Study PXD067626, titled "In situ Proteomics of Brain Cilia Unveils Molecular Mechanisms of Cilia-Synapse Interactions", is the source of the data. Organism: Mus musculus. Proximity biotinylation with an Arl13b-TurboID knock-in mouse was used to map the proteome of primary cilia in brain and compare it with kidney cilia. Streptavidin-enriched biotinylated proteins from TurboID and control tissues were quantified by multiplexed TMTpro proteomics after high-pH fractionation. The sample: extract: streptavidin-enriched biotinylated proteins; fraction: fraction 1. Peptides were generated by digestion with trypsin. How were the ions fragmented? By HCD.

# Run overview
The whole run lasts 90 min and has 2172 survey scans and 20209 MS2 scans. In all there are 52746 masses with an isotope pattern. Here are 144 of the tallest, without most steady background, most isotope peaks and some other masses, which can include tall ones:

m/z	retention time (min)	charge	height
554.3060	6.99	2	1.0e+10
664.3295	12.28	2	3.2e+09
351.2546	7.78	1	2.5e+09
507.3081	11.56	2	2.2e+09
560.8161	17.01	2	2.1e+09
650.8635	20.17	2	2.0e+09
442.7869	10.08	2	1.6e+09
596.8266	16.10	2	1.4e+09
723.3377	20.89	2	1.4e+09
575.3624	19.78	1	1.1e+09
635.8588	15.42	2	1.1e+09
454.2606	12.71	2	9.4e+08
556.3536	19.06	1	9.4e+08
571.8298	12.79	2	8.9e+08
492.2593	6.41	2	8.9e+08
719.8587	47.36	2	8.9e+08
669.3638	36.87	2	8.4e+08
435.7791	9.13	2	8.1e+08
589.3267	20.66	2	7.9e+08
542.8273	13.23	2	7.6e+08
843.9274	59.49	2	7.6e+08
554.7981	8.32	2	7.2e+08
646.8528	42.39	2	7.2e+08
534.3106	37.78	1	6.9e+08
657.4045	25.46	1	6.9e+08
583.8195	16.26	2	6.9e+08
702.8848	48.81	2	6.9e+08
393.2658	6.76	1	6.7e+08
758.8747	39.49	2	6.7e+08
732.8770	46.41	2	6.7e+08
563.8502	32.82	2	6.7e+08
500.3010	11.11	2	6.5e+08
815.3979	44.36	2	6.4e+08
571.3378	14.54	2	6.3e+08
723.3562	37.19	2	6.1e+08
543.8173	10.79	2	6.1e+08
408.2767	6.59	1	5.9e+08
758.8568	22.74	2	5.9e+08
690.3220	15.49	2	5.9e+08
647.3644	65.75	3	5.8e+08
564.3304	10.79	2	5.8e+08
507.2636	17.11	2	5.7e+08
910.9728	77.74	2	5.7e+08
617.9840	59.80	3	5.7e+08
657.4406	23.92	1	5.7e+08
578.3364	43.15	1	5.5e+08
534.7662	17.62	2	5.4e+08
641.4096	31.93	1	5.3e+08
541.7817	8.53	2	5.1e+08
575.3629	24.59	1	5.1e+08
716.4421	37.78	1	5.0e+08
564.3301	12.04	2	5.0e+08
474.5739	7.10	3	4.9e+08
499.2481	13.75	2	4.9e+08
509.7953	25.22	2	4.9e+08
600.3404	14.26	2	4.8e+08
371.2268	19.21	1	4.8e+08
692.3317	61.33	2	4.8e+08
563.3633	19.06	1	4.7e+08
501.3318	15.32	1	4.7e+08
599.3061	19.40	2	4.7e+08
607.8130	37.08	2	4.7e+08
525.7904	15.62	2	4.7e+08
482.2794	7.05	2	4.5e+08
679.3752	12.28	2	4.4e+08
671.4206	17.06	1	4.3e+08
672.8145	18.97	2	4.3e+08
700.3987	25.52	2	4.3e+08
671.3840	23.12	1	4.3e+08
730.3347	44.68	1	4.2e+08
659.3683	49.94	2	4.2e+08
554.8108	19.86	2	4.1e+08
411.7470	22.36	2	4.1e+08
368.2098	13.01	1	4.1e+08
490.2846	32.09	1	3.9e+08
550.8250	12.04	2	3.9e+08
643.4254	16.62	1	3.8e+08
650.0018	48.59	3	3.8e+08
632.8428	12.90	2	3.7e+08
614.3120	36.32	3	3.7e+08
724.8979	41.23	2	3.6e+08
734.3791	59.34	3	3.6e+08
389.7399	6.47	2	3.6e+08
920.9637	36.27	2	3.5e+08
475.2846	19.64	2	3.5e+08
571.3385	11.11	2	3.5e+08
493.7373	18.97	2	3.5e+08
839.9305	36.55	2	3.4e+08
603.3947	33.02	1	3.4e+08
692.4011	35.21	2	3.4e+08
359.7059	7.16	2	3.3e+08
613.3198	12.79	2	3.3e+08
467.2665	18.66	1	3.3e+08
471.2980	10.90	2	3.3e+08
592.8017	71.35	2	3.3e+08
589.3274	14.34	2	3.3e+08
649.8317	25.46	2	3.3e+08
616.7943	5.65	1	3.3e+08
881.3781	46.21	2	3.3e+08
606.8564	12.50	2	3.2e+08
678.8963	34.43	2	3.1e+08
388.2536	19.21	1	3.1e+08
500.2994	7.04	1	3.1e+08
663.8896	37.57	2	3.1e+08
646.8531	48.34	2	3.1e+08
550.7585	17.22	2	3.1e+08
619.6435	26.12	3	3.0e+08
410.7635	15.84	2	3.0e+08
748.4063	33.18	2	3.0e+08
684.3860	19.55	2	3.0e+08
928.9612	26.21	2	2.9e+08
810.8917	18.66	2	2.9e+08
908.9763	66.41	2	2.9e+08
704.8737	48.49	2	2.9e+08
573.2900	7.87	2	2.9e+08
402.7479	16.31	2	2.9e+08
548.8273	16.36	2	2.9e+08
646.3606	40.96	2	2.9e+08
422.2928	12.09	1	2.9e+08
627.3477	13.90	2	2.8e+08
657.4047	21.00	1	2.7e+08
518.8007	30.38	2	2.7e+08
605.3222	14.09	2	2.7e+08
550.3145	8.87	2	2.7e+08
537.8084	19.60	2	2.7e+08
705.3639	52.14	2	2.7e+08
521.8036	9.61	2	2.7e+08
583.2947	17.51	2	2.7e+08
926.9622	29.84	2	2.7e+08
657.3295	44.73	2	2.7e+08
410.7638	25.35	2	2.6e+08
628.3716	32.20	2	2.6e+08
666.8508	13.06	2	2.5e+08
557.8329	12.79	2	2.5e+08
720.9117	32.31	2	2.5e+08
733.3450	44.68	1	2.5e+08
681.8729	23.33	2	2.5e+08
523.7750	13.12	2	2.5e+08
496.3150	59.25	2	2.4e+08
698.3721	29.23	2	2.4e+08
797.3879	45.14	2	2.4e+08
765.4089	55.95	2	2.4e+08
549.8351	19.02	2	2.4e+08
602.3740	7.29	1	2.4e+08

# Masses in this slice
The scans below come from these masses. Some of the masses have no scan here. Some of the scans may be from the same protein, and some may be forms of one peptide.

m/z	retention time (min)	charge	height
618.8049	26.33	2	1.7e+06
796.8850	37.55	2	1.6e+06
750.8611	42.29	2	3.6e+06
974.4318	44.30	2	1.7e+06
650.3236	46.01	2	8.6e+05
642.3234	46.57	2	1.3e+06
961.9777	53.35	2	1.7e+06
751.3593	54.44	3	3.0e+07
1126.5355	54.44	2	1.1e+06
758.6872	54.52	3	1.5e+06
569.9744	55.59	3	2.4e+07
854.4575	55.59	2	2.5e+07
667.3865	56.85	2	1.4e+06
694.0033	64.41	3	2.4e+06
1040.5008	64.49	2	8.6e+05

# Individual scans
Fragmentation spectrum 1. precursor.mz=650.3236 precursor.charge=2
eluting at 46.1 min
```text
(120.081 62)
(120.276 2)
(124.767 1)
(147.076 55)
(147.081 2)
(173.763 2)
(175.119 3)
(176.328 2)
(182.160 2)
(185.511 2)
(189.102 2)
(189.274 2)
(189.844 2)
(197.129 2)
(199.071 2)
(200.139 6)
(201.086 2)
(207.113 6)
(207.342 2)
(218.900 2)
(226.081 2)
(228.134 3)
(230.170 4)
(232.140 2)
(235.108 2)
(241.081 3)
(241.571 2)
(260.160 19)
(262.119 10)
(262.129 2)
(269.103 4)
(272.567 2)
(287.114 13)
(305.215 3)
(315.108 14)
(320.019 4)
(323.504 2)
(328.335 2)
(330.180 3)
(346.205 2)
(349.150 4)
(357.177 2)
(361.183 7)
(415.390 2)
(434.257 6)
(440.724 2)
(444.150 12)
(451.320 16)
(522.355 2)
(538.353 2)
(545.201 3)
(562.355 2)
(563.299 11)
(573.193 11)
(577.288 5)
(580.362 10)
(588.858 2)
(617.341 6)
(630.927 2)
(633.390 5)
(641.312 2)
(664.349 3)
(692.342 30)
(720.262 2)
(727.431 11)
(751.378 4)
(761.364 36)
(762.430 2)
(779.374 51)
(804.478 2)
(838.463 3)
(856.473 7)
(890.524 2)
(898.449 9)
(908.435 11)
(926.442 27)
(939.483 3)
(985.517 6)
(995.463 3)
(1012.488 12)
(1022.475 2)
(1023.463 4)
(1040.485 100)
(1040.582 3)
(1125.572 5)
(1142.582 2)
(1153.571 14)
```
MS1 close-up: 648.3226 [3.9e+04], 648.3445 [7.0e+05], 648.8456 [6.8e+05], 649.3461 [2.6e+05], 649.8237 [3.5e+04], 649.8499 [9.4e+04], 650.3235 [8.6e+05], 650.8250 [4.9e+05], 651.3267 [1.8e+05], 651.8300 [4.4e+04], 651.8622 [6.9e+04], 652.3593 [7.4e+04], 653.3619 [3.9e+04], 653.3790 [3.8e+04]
Fragment ions:
mz,ion
120.081,immonium F
147.076,y1
200.139,int. NI-CO
207.113,int. SF-CO
228.134,int. NI
235.108,int. SF
260.160,y2
262.119,int. FN
305.215,whole tag
349.150,int. SFN
357.177,y3-NH3
434.257,b1
563.299,b2
641.312,precursor-H2O^2
664.349,a3
692.342,b3
751.378,a4
761.364,b4-H2O
779.374,b4
898.449,a5
908.435,b5-H2O
926.442,b5
1012.488,a6
1022.475,b6-H2O
1023.463,b6-NH3
1040.485,b6
1125.572,a7
1153.571,b7
Match: (+304.21)-EEESFNIQ
Match confidence: 99%

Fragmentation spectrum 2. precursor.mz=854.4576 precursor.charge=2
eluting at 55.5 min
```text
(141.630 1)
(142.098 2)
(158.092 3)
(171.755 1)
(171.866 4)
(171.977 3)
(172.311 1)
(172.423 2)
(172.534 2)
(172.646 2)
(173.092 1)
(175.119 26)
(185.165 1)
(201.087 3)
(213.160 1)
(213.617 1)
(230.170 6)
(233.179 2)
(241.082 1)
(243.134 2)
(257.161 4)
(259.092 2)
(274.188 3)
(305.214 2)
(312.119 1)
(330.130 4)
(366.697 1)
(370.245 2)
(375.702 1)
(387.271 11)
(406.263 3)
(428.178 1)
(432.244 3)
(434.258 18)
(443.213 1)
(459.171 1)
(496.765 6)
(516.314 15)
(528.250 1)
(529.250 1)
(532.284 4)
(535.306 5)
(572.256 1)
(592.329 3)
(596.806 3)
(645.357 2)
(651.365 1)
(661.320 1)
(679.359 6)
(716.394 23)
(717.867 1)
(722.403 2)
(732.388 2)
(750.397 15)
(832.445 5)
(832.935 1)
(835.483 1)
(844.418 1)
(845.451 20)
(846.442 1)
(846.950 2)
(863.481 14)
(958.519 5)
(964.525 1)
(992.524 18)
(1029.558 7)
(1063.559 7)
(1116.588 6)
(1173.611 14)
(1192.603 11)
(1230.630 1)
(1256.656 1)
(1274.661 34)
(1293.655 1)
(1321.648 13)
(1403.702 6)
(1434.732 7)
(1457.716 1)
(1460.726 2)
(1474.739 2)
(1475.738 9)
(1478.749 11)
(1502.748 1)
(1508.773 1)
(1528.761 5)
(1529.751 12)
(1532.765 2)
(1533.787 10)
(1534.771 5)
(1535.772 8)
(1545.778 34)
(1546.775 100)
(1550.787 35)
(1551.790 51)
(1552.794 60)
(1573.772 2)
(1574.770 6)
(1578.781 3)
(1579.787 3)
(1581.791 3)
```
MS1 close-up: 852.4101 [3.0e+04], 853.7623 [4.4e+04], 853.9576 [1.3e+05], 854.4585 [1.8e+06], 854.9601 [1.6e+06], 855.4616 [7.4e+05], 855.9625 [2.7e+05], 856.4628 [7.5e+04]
Fragment ions:
mz,ion
158.092,y1-NH3
173.092,int. EA-CO
175.119,y1
185.165,int. LV-CO
201.087,int. EA
213.160,int. LV
241.082,int. EE-H2O
243.134,int. IE
257.161,y2-NH3
259.092,int. EE
274.188,y2
305.214,whole tag
312.119,int. EAE-H2O
330.130,int. EAE
370.245,y3-NH3
387.271,y3
406.263,a1
434.258,b1
443.213,int. IEAE
459.171,int. EAEE
516.314,y4
535.306,b2
592.329,b3
645.357,y5
651.365,a4
679.359,b4
716.394,y6
722.403,a5
732.388,b5-H2O
750.397,b5
835.483,a6
863.481,b6
958.519,y8
964.525,a7
992.524,b7
1029.558,y9
1063.559,b8
1116.588,y10
1173.611,y11
1192.603,b9
1256.656,y12-H2O
1274.661,y12
1293.655,a10
1321.648,b10
1434.732,b11
1533.787,b12
Match: (+304.21)-ETGSAIEAEELVR
Match confidence: 99%

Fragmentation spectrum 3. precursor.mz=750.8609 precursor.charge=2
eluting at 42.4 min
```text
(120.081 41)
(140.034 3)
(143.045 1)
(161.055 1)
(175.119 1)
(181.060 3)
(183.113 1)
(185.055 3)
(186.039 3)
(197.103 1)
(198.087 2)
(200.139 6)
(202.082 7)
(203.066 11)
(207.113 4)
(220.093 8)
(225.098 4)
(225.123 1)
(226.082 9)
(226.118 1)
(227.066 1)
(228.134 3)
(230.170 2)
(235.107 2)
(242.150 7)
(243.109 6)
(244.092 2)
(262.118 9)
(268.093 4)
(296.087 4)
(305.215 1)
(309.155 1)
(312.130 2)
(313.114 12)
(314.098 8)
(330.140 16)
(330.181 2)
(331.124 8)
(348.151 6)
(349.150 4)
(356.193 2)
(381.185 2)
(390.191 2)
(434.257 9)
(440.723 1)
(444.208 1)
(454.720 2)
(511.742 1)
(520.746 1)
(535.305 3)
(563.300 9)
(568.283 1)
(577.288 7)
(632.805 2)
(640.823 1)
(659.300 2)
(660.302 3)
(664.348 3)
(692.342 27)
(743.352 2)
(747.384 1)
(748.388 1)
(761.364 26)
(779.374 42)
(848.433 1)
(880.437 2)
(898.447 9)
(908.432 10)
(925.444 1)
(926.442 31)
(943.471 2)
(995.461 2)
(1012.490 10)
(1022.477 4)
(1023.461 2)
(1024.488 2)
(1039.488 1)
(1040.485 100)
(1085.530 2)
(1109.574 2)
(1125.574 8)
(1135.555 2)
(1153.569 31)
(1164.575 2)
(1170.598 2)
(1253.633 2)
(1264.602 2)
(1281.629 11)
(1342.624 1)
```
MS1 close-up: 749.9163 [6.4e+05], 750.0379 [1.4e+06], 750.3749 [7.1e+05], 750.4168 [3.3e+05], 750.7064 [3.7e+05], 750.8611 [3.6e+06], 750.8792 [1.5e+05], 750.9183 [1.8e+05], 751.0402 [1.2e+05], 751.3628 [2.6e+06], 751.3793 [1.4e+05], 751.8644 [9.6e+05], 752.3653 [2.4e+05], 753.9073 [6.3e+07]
Relative to scan 1, the neutral mass is about 201.07 Da heavier. Shared peaks include scan 1's b1, b2, b3, b4, b5, b6 and b7. Shifted by that mass: scan 1's y1 to 348.151 (y3 here).
Fragment ions:
mz,ion
120.081,immonium F
200.139,int. NI-CO
202.082,y2-H2O
203.066,y2-NH3
207.113,int. SF-CO
220.093,y2
228.134,int. NI
235.107,int. SF
242.150,int. IQ
243.109,int. QN
262.118,int. FN
305.215,whole tag
330.140,y3-H2O
331.124,y3-NH3
348.151,y3
349.150,int. SFN
356.193,int. NIQ
434.257,b1
444.208,y4-NH3
535.305,a2
563.300,b2
664.348,a3
692.342,b3
761.364,b4-H2O
779.374,b4
898.447,a5
908.432,b5-H2O
926.442,b5
1012.490,a6
1022.477,b6-H2O
1023.461,b6-NH3
1040.485,b6
1125.574,a7
1135.555,b7-H2O
1153.569,b7
1253.633,a8
1264.602,b8-NH3
1281.629,b8
Match: (+304.21)-EEESFNIQNS
Match confidence: 99%

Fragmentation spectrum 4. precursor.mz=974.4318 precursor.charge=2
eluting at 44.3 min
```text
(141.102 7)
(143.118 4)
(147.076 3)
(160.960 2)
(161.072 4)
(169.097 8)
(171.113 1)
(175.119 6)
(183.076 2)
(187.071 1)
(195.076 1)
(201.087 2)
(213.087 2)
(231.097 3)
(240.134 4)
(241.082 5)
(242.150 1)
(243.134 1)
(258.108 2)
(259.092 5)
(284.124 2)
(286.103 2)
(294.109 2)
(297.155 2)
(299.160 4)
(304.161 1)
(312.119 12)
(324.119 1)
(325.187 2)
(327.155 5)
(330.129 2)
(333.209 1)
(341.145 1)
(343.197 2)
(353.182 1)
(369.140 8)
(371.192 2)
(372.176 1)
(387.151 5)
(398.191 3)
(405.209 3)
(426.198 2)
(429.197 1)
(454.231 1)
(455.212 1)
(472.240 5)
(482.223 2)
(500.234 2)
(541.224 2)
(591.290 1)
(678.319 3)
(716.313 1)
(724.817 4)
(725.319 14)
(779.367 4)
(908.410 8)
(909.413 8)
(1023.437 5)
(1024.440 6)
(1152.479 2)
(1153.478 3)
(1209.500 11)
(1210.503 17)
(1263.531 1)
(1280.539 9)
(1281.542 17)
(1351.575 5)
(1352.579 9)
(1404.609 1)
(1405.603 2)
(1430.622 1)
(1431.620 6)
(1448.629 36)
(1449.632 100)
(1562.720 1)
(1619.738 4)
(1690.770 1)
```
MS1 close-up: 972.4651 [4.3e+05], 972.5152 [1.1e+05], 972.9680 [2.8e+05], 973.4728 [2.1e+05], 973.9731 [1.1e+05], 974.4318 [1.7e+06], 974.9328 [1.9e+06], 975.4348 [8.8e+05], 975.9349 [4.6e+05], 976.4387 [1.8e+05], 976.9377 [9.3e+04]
Fragment ions:
mz,ion
175.119,y1
231.097,a2
240.134,int. PAA
241.082,b2-H2O
242.150,int. AGL
258.108,int. EAG
259.092,b2
297.155,int. PAAG
304.161,y2
312.119,b3-H2O
330.129,b3
369.140,b4-H2O
371.192,int. EAGL
387.151,b4
405.209,y3
426.198,int. PAAGE
472.240,a5
482.223,b5-H2O
500.234,b5
541.224,int. PAAGED
591.290,y4
678.319,y5
724.817,y13^2
779.367,y6
908.410,y7
909.413,y7 isotope
1023.437,y8
1024.440,y8 isotope
1152.479,y9
1209.500,y10
1280.539,y11
1351.575,y12
1430.622,y13-H2O
1448.629,y13
Match: EEAGLPAAGEDETSWTER
Match confidence: 99%

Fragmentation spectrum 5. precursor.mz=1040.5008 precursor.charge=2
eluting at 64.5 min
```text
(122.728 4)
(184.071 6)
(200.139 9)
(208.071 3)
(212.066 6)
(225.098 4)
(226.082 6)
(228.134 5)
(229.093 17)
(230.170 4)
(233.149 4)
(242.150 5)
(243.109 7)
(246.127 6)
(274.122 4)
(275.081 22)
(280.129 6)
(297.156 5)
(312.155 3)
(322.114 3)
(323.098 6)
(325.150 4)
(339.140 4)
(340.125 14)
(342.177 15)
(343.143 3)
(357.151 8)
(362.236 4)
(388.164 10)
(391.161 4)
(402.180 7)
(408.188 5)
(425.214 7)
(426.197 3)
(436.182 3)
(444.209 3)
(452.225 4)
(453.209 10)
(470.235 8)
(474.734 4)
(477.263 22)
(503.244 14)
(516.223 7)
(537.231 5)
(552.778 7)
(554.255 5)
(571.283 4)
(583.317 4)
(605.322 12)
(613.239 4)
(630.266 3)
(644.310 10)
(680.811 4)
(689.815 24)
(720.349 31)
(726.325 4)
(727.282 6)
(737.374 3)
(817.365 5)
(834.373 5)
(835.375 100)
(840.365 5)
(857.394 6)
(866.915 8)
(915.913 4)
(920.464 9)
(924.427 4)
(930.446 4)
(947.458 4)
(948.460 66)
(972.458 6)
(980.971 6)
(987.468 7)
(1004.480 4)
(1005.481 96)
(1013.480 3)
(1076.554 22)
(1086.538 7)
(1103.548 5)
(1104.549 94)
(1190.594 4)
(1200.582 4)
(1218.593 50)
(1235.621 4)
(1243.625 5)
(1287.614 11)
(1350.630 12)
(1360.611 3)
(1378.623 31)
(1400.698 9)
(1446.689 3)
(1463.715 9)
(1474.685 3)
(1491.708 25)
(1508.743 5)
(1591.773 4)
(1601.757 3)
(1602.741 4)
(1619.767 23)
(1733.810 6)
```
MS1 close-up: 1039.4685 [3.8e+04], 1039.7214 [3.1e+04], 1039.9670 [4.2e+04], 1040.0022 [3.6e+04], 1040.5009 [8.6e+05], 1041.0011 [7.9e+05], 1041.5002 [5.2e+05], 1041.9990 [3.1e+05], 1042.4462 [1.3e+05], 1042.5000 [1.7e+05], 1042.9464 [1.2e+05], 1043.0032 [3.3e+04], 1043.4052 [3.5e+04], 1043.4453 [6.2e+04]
Fragment ions:
mz,ion
200.139,int. NL-CO
228.134,int. NL
229.093,int. NN
233.149,y2
242.150,int. LQ
243.109,int. QN
246.127,int. C(+57.02)L-CO
274.122,int. C(+57.02)L
275.081,int. NC(+57.02)
342.177,int. NNL
357.151,int. QNN
362.236,b1
388.164,int. NC(+57.02)L
402.180,int. C(+57.02)LQ
444.209,y4-NH3
470.235,int. LQNN
477.263,b2
516.223,int. NC(+57.02)LQ
571.283,y5-H2O
605.322,b3
720.349,b4
817.365,b5-H2O
835.375,b5
920.464,a6
930.446,b6-H2O
948.460,b6
987.468,b7-H2O
1005.481,b7
1076.554,a8
1086.538,b8-H2O
1104.549,b8
1190.594,a9
1200.582,b9-H2O
1218.593,b9
1350.630,a10
1360.611,b10-H2O
1378.623,b10
1463.715,a11
1474.685,b11-NH3
1491.708,b11
1591.773,a12
1601.757,b12-H2O
1602.741,b12-NH3
1619.767,b12
1733.810,b13
Match: (+304.21)-GDQDDLGVNC(+57.02)LQNNLT
Match confidence: 99%

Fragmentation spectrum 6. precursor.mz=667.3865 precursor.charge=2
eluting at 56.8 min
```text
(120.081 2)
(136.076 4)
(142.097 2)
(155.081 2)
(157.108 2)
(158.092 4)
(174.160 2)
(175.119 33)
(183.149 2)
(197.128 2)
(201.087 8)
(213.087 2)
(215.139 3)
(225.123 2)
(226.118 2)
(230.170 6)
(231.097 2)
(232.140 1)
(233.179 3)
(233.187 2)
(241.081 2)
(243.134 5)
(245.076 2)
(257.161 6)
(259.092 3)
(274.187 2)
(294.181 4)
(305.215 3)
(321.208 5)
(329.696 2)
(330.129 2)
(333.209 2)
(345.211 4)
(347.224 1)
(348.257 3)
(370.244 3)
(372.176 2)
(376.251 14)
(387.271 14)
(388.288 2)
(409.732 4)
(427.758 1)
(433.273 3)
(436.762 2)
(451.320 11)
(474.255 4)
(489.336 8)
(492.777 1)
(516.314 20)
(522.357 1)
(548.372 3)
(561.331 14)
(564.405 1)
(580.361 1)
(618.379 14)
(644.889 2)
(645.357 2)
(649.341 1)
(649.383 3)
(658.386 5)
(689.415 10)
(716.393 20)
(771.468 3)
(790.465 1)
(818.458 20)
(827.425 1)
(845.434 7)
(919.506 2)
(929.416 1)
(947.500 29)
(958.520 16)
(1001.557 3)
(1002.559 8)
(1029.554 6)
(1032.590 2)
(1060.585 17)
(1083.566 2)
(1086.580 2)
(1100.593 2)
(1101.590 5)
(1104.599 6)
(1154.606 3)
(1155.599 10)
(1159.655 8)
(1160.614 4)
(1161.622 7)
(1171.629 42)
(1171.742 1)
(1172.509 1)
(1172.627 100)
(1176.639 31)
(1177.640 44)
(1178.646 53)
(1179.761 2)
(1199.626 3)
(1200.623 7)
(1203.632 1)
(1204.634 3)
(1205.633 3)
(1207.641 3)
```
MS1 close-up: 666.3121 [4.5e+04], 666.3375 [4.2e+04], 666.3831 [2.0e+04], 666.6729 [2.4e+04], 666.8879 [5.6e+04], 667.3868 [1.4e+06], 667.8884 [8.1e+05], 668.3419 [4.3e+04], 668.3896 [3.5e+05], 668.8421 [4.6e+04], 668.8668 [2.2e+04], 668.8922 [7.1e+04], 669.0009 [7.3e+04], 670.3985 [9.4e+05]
Compared with scan 2, this peptide measures about 374.14 Da lighter. The peaks in common include that scan's y1, y2, y3, y4, y5, y6 and y8. Shifted by that mass: that scan's b5 to 376.251 (b1 here), b6 to 489.336 (b2 here), b7 to 618.379 (b3 here), b8 to 689.415 (b4 here), b9 to 818.458 (b5 here).
Fragment ions:
mz,ion
157.108,y1-H2O
158.092,y1-NH3
175.119,y1
257.161,y2-NH3
274.187,y2
305.215,whole tag
330.129,int. EAE
348.257,a1
370.244,y3-NH3
372.176,int. EEL
376.251,b1
387.271,y3
489.336,b2
516.314,y4
618.379,b3
645.357,y5
658.386,precursor-H2O^2
689.415,b4
716.393,y6
790.465,a5
818.458,b5
827.425,y7-H2O
845.434,y7
919.506,a6
947.500,b6
958.520,y8
1032.590,a7
1060.585,b7
1159.655,b8
Match: (+304.21)-AIEAEELVR
Match confidence: 99%

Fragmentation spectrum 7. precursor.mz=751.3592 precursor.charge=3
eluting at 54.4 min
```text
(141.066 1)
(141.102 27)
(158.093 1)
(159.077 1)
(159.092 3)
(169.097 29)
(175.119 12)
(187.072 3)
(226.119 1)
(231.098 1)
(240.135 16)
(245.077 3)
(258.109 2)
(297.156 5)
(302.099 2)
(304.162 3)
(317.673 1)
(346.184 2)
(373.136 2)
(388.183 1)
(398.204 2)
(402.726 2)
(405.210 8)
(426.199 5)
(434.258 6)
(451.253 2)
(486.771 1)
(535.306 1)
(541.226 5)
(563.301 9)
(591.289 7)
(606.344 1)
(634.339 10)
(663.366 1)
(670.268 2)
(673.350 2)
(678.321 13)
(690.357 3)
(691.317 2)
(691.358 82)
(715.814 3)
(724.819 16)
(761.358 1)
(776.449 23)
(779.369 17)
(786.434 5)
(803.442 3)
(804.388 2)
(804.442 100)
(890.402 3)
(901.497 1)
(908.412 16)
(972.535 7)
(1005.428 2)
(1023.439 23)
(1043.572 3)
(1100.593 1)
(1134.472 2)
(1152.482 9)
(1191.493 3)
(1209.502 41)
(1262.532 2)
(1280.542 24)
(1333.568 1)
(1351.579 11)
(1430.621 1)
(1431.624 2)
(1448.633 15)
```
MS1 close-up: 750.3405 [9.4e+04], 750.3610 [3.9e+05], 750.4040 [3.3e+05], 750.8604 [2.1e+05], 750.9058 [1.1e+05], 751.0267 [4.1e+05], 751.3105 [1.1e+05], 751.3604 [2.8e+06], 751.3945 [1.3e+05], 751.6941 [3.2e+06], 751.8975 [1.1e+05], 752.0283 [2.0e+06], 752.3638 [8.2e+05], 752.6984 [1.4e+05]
Relative to scan 4, the neutral mass is about 304.21 Da heavier. Shared peaks include scan 4's y7, y8, y9, y10, y11, y12, y13 and y13^2. Moved by the same mass: that scan's b2 to 563.301, b3 to 634.339, b4 to 691.358, b5 to 804.442.
Fragment ions:
mz,ion
141.102,int. PA-CO
158.093,y1-NH3
159.077,int. GE-CO
159.092,immonium W
169.097,int. PA
175.119,y1
187.072,int. GE
231.098,int. ET
240.135,int. PAA
245.077,int. ED
258.109,int. EAG
297.156,int. PAAG
302.099,int. GED
304.162,y2
373.136,int. AGED
388.183,y3-NH3
405.210,y3
426.199,int. PAAGE
434.258,b1
535.306,a2
541.226,int. PAAGED
563.301,b2
591.289,y4
606.344,a3
634.339,b3
663.366,a4
673.350,b4-H2O
678.321,y5
691.358,b4
715.814,y13-H2O^2
724.819,y13^2
761.358,y6-H2O
776.449,a5
779.369,y6
786.434,b5-H2O
804.442,b5
890.402,y7-H2O
901.497,b6
908.412,y7
972.535,b7
1005.428,y8-H2O
1023.439,y8
1043.572,b8
1100.593,b9
1134.472,y9-H2O
1152.482,y9
1191.493,y10-H2O
1209.502,y10
1262.532,y11-H2O
1280.542,y11
1333.568,y12-H2O
1351.579,y12
1430.621,y13-H2O
1431.624,y13-H2O isotope
1448.633,y13
Match: (+304.21)-EEAGLPAAGEDETSWTER
Match confidence: 99%

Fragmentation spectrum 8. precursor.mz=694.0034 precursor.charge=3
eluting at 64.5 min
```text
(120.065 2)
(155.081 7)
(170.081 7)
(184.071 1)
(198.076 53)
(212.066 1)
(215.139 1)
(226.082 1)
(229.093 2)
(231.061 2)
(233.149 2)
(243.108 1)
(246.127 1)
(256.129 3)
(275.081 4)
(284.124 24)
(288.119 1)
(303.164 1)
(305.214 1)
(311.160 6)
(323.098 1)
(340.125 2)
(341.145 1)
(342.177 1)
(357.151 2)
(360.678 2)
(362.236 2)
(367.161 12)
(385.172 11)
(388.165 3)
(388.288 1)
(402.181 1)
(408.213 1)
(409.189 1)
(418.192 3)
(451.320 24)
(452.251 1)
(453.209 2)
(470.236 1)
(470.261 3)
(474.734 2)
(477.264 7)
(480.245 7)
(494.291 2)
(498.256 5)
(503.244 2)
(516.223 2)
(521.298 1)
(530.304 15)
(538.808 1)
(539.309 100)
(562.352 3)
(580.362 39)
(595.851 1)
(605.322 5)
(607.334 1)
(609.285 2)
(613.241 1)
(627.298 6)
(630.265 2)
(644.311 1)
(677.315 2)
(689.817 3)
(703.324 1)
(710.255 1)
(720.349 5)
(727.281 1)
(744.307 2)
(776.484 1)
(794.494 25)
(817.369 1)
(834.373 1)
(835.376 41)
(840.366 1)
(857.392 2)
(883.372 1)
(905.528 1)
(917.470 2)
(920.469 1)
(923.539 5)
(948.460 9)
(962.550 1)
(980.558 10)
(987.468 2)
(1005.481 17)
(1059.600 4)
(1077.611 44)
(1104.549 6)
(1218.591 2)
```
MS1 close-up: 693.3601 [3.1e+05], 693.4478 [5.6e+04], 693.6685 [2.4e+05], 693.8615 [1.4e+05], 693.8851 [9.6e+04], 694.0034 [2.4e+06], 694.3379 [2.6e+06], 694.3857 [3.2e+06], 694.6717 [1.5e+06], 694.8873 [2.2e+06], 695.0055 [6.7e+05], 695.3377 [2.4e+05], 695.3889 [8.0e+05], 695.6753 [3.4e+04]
The same neutral mass as scan 5, at another charge and at about the same time. Recurring here: that scan's b3, b4, b5, b6, b7, b8, b9 and y2.
Fragment ions:
mz,ion
120.065,y1
215.139,y2-H2O
233.149,y2
305.214,whole tag
362.236,b1
477.264,b2
605.322,b3
703.324,b4-NH3
720.349,b4
817.369,b5-H2O
835.376,b5
920.469,a6
948.460,b6
987.468,b7-H2O
1005.481,b7
1104.549,b8
1218.591,b9
Match: (+304.21)-GDQDDLGVNC(+57.02)LQNNLT
Match confidence: 99%

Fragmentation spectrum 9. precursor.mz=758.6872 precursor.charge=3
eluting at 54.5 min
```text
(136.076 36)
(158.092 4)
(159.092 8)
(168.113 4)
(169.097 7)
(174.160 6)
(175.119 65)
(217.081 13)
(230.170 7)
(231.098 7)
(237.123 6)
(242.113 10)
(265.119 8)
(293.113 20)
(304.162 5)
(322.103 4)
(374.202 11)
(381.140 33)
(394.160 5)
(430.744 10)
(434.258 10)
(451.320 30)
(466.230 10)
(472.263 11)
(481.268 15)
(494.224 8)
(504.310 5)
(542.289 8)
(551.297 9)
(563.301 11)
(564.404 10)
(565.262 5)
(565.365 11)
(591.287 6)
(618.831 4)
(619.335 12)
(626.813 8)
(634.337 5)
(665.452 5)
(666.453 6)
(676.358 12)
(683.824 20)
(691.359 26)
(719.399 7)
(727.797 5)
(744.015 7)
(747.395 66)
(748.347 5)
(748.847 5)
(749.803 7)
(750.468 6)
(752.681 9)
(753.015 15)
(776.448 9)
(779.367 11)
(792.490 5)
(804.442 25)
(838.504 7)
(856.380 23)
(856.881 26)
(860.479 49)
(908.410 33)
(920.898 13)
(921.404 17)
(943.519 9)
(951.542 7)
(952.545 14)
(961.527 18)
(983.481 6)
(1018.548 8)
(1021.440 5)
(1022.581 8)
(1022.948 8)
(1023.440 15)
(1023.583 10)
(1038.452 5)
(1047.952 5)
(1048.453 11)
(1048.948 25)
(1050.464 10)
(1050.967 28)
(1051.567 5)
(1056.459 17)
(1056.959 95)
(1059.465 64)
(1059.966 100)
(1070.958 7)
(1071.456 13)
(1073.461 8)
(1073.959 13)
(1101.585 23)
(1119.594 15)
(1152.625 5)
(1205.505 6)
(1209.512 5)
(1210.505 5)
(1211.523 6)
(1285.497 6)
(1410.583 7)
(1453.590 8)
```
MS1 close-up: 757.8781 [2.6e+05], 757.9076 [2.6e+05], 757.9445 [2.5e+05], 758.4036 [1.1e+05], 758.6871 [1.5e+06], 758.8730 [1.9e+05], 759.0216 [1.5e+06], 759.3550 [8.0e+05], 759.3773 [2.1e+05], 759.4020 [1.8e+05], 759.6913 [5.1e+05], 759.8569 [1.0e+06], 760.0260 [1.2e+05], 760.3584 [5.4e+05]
Against scan 7, the neutral mass is about 21.98 Da heavier. Recurring here: scan 7's b4, b5, y1, y2, y4, y6, y7 and y8.
Fragment ions:
mz,ion
158.092,y1-NH3
159.092,immonium W
175.119,y1
304.162,y2
434.258,b1
563.301,b2
591.287,y4
634.337,b3
691.359,b4
752.681,precursor-H2O^3
753.015,precursor-NH3^3
776.448,a5
779.367,y6
804.442,b5
856.380,y16^2
856.881,y16^2 isotope
908.410,y7
920.898,y17^2
921.404,y17^2 isotope
1023.440,y8
1285.497,y11-NH3
1453.590,y13-NH3
Match: (+304.21)-EEAGLPAAGEDETSWTER and a sodium ion in place of a proton (+21.982 Da), position not fixed by the fragments
Match confidence: 90%

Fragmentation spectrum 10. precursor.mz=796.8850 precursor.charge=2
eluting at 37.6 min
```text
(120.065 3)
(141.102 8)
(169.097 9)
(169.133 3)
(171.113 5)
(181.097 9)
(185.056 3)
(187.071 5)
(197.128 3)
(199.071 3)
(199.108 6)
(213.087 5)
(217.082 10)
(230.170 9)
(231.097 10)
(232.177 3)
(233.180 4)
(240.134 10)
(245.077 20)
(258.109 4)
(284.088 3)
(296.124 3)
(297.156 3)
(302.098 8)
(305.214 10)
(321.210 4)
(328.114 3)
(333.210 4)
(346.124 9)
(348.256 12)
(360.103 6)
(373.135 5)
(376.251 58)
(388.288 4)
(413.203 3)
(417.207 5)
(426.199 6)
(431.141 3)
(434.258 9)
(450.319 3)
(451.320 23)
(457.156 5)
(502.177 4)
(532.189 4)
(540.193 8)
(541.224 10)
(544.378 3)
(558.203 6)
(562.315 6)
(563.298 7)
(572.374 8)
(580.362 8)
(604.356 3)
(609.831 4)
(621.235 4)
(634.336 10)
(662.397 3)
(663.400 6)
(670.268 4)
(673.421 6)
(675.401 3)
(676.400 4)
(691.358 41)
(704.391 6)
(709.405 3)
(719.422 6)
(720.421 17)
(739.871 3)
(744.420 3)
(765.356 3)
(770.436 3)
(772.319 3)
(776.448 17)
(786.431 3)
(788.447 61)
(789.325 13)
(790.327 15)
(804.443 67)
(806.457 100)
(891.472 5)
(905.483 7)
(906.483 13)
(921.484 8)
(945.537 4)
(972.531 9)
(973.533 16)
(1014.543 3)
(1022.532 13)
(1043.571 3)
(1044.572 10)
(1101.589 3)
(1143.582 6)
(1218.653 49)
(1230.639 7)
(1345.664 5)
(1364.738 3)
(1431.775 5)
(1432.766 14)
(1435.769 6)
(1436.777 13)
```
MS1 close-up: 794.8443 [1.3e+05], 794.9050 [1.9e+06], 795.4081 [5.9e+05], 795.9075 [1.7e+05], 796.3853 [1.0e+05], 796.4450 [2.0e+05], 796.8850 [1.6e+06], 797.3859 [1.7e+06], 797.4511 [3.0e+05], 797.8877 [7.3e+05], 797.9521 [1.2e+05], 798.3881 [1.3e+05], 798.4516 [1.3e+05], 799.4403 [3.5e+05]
Relative to scan 7, this peptide measures about 659.30 Da lighter. Shared peaks include scan 7's b1, b2, b3, b4, b5, b7 and b8. Moved by the same mass: that scan's y6 to 120.065 (y1 here), y11 to 621.235 (y6 here), y13 to 789.325 (y8 here).
Fragment ions:
mz,ion
120.065,y1
231.097,y2-H2O
305.214,whole tag
346.124,y3-H2O
434.258,b1
532.189,y5-H2O
563.298,b2
621.235,y6
634.336,b3
691.358,b4
776.448,a5
786.431,b5-H2O
789.325,y8
804.443,b5
972.531,b7
1043.571,b8
Match: (+304.21)-EEAGLPAAGEDET
Match confidence: 99%

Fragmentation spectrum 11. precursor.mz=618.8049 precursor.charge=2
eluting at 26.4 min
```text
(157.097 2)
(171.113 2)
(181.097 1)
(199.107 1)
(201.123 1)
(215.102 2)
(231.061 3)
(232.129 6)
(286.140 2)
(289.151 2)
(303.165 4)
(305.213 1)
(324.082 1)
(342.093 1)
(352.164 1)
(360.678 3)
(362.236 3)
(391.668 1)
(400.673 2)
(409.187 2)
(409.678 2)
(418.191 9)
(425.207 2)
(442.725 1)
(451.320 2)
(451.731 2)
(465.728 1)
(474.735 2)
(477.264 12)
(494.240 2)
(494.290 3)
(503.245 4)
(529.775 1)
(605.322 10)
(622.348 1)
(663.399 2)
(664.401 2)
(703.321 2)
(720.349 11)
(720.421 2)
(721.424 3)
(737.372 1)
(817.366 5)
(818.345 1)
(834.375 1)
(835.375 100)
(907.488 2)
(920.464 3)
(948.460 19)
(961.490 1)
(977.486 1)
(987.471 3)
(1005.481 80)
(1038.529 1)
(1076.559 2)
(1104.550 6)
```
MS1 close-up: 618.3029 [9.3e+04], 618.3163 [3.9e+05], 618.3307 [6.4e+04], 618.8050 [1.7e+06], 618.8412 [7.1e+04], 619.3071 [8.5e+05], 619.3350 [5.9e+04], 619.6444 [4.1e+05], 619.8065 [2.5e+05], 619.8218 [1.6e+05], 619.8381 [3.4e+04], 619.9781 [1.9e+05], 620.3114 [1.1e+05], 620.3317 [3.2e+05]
Against scan 5, the neutral mass is about 843.39 Da lighter. Recurring here: that scan's b1, b2, b3, b4, b5, b6, b7 and b8.
Fragment ions:
mz,ion
157.097,int. GV
171.113,int. LG
215.102,y2-NH3
231.061,int. DD
232.129,y2
286.140,int. DLG
289.151,y3
305.213,whole tag
362.236,b1
477.264,b2
605.322,b3
703.321,b4-NH3
720.349,b4
817.366,b5-H2O
818.345,b5-NH3
835.375,b5
920.464,a6
948.460,b6
977.486,a7
987.471,b7-H2O
1005.481,b7
1076.559,a8
1104.550,b8
Match: (+304.21)-GDQDDLGVN
Match confidence: 99%

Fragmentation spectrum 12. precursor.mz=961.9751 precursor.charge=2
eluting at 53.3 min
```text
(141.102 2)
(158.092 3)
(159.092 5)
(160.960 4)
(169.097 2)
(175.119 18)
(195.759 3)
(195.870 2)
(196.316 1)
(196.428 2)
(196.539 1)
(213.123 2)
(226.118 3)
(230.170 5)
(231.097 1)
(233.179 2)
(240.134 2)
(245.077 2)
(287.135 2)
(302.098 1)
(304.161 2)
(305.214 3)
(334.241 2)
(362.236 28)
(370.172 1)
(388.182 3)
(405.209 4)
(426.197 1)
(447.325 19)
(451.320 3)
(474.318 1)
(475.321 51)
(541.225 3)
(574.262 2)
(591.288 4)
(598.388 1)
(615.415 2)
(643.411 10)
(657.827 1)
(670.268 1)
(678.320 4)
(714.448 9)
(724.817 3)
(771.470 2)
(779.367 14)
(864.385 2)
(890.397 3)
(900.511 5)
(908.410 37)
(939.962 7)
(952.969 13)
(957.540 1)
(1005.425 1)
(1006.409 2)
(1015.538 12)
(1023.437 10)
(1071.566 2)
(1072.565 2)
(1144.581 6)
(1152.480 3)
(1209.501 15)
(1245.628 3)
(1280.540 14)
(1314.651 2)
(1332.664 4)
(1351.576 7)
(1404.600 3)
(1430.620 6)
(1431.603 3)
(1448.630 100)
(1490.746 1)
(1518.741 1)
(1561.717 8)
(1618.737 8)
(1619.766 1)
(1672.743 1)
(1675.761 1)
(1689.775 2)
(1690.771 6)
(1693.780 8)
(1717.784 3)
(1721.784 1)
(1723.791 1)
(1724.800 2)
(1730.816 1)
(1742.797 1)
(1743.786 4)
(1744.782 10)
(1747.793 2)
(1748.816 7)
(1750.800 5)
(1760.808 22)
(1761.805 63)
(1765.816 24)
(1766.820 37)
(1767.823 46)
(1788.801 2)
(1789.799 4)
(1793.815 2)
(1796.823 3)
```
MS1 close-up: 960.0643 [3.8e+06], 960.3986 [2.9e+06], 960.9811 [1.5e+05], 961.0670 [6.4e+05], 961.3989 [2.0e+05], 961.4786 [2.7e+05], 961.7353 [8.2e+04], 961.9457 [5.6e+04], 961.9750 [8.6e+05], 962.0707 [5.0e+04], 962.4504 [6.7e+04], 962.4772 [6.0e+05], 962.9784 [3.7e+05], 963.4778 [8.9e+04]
Against scan 4, the neutral mass is about 24.91 Da lighter. Shared peaks include scan 4's y7, y8, y9, y10, y11, y12, y13 and y13^2. Moved by the same mass: scan 4's b4 to 362.236 (b1 here), b5 to 475.321 (b2 here).
Fragment ions:
mz,ion
141.102,int. PA-CO
158.092,y1-NH3
159.092,immonium W
169.097,int. PA
175.119,y1
231.097,int. ET
240.134,int. PAA
245.077,int. ED
287.135,y2-NH3
302.098,int. GED
304.161,y2
305.214,whole tag
334.241,a1
362.236,b1
388.182,y3-NH3
405.209,y3
426.197,int. PAAGE
447.325,a2
475.321,b2
541.225,int. PAAGED
574.262,y4-NH3
591.288,y4
615.415,a4
643.411,b4
678.320,y5
714.448,b5
724.817,y13^2
771.470,b6
779.367,y6
890.397,y7-H2O
900.511,b7
908.410,y7
952.969,precursor-H2O^2
1005.425,y8-H2O
1006.409,y8-NH3
1015.538,b8
1023.437,y8
1144.581,b9
1152.480,y9
1209.501,y10
1245.628,b10
1280.540,y11
1314.651,b11-H2O
1332.664,b11
1351.576,y12
1430.620,y13-H2O
1431.603,y13-NH3
1448.630,y13
1490.746,a12
1518.741,b12
1561.717,y14
1730.816,b14-H2O
1748.816,b14
Match: (+304.21)-GLPAAGEDETSWTER
Match confidence: 99%

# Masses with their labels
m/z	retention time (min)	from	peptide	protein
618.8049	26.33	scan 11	(+304.21)-GDQDDLGVN	Cspg5
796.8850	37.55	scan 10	(+304.21)-EEAGLPAAGEDET	Cspg5
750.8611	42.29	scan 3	(+304.21)-EEESFNIQNS	Cspg5
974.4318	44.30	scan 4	EEAGLPAAGEDETSWTER	Cspg5
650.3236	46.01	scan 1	(+304.21)-EEESFNIQ	Cspg5
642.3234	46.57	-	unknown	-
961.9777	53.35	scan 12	(+304.21)-GLPAAGEDETSWTER	Cspg5
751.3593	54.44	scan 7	(+304.21)-EEAGLPAAGEDETSWTER	Cspg5
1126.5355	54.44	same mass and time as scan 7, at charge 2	(+304.21)-EEAGLPAAGEDETSWTER	Cspg5
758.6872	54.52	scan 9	(+304.21)-EEAGLPAAGEDETSWTER plus a sodium ion in place of a proton (+21.982 Da), site not determined	Cspg5
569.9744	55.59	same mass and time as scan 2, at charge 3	(+304.21)-ETGSAIEAEELVR	Cspg5
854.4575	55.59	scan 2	(+304.21)-ETGSAIEAEELVR	Cspg5
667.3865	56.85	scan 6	(+304.21)-AIEAEELVR	Cspg5
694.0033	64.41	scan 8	(+304.21)-GDQDDLGVNC(+57.02)LQNNLT	Cspg5
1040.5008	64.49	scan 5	(+304.21)-GDQDDLGVNC(+57.02)LQNNLT	Cspg5

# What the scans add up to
- Scans 1, 2, 3, 4, 5, 6, 7, 8, 9, 10, 11 and 12: 9 peptides of Chondroitin sulfate proteoglycan 5 (Cspg5, Q71M36). These scans cover residues 35-47, 61-78, 532-541 and 551-566 of its 566 residues.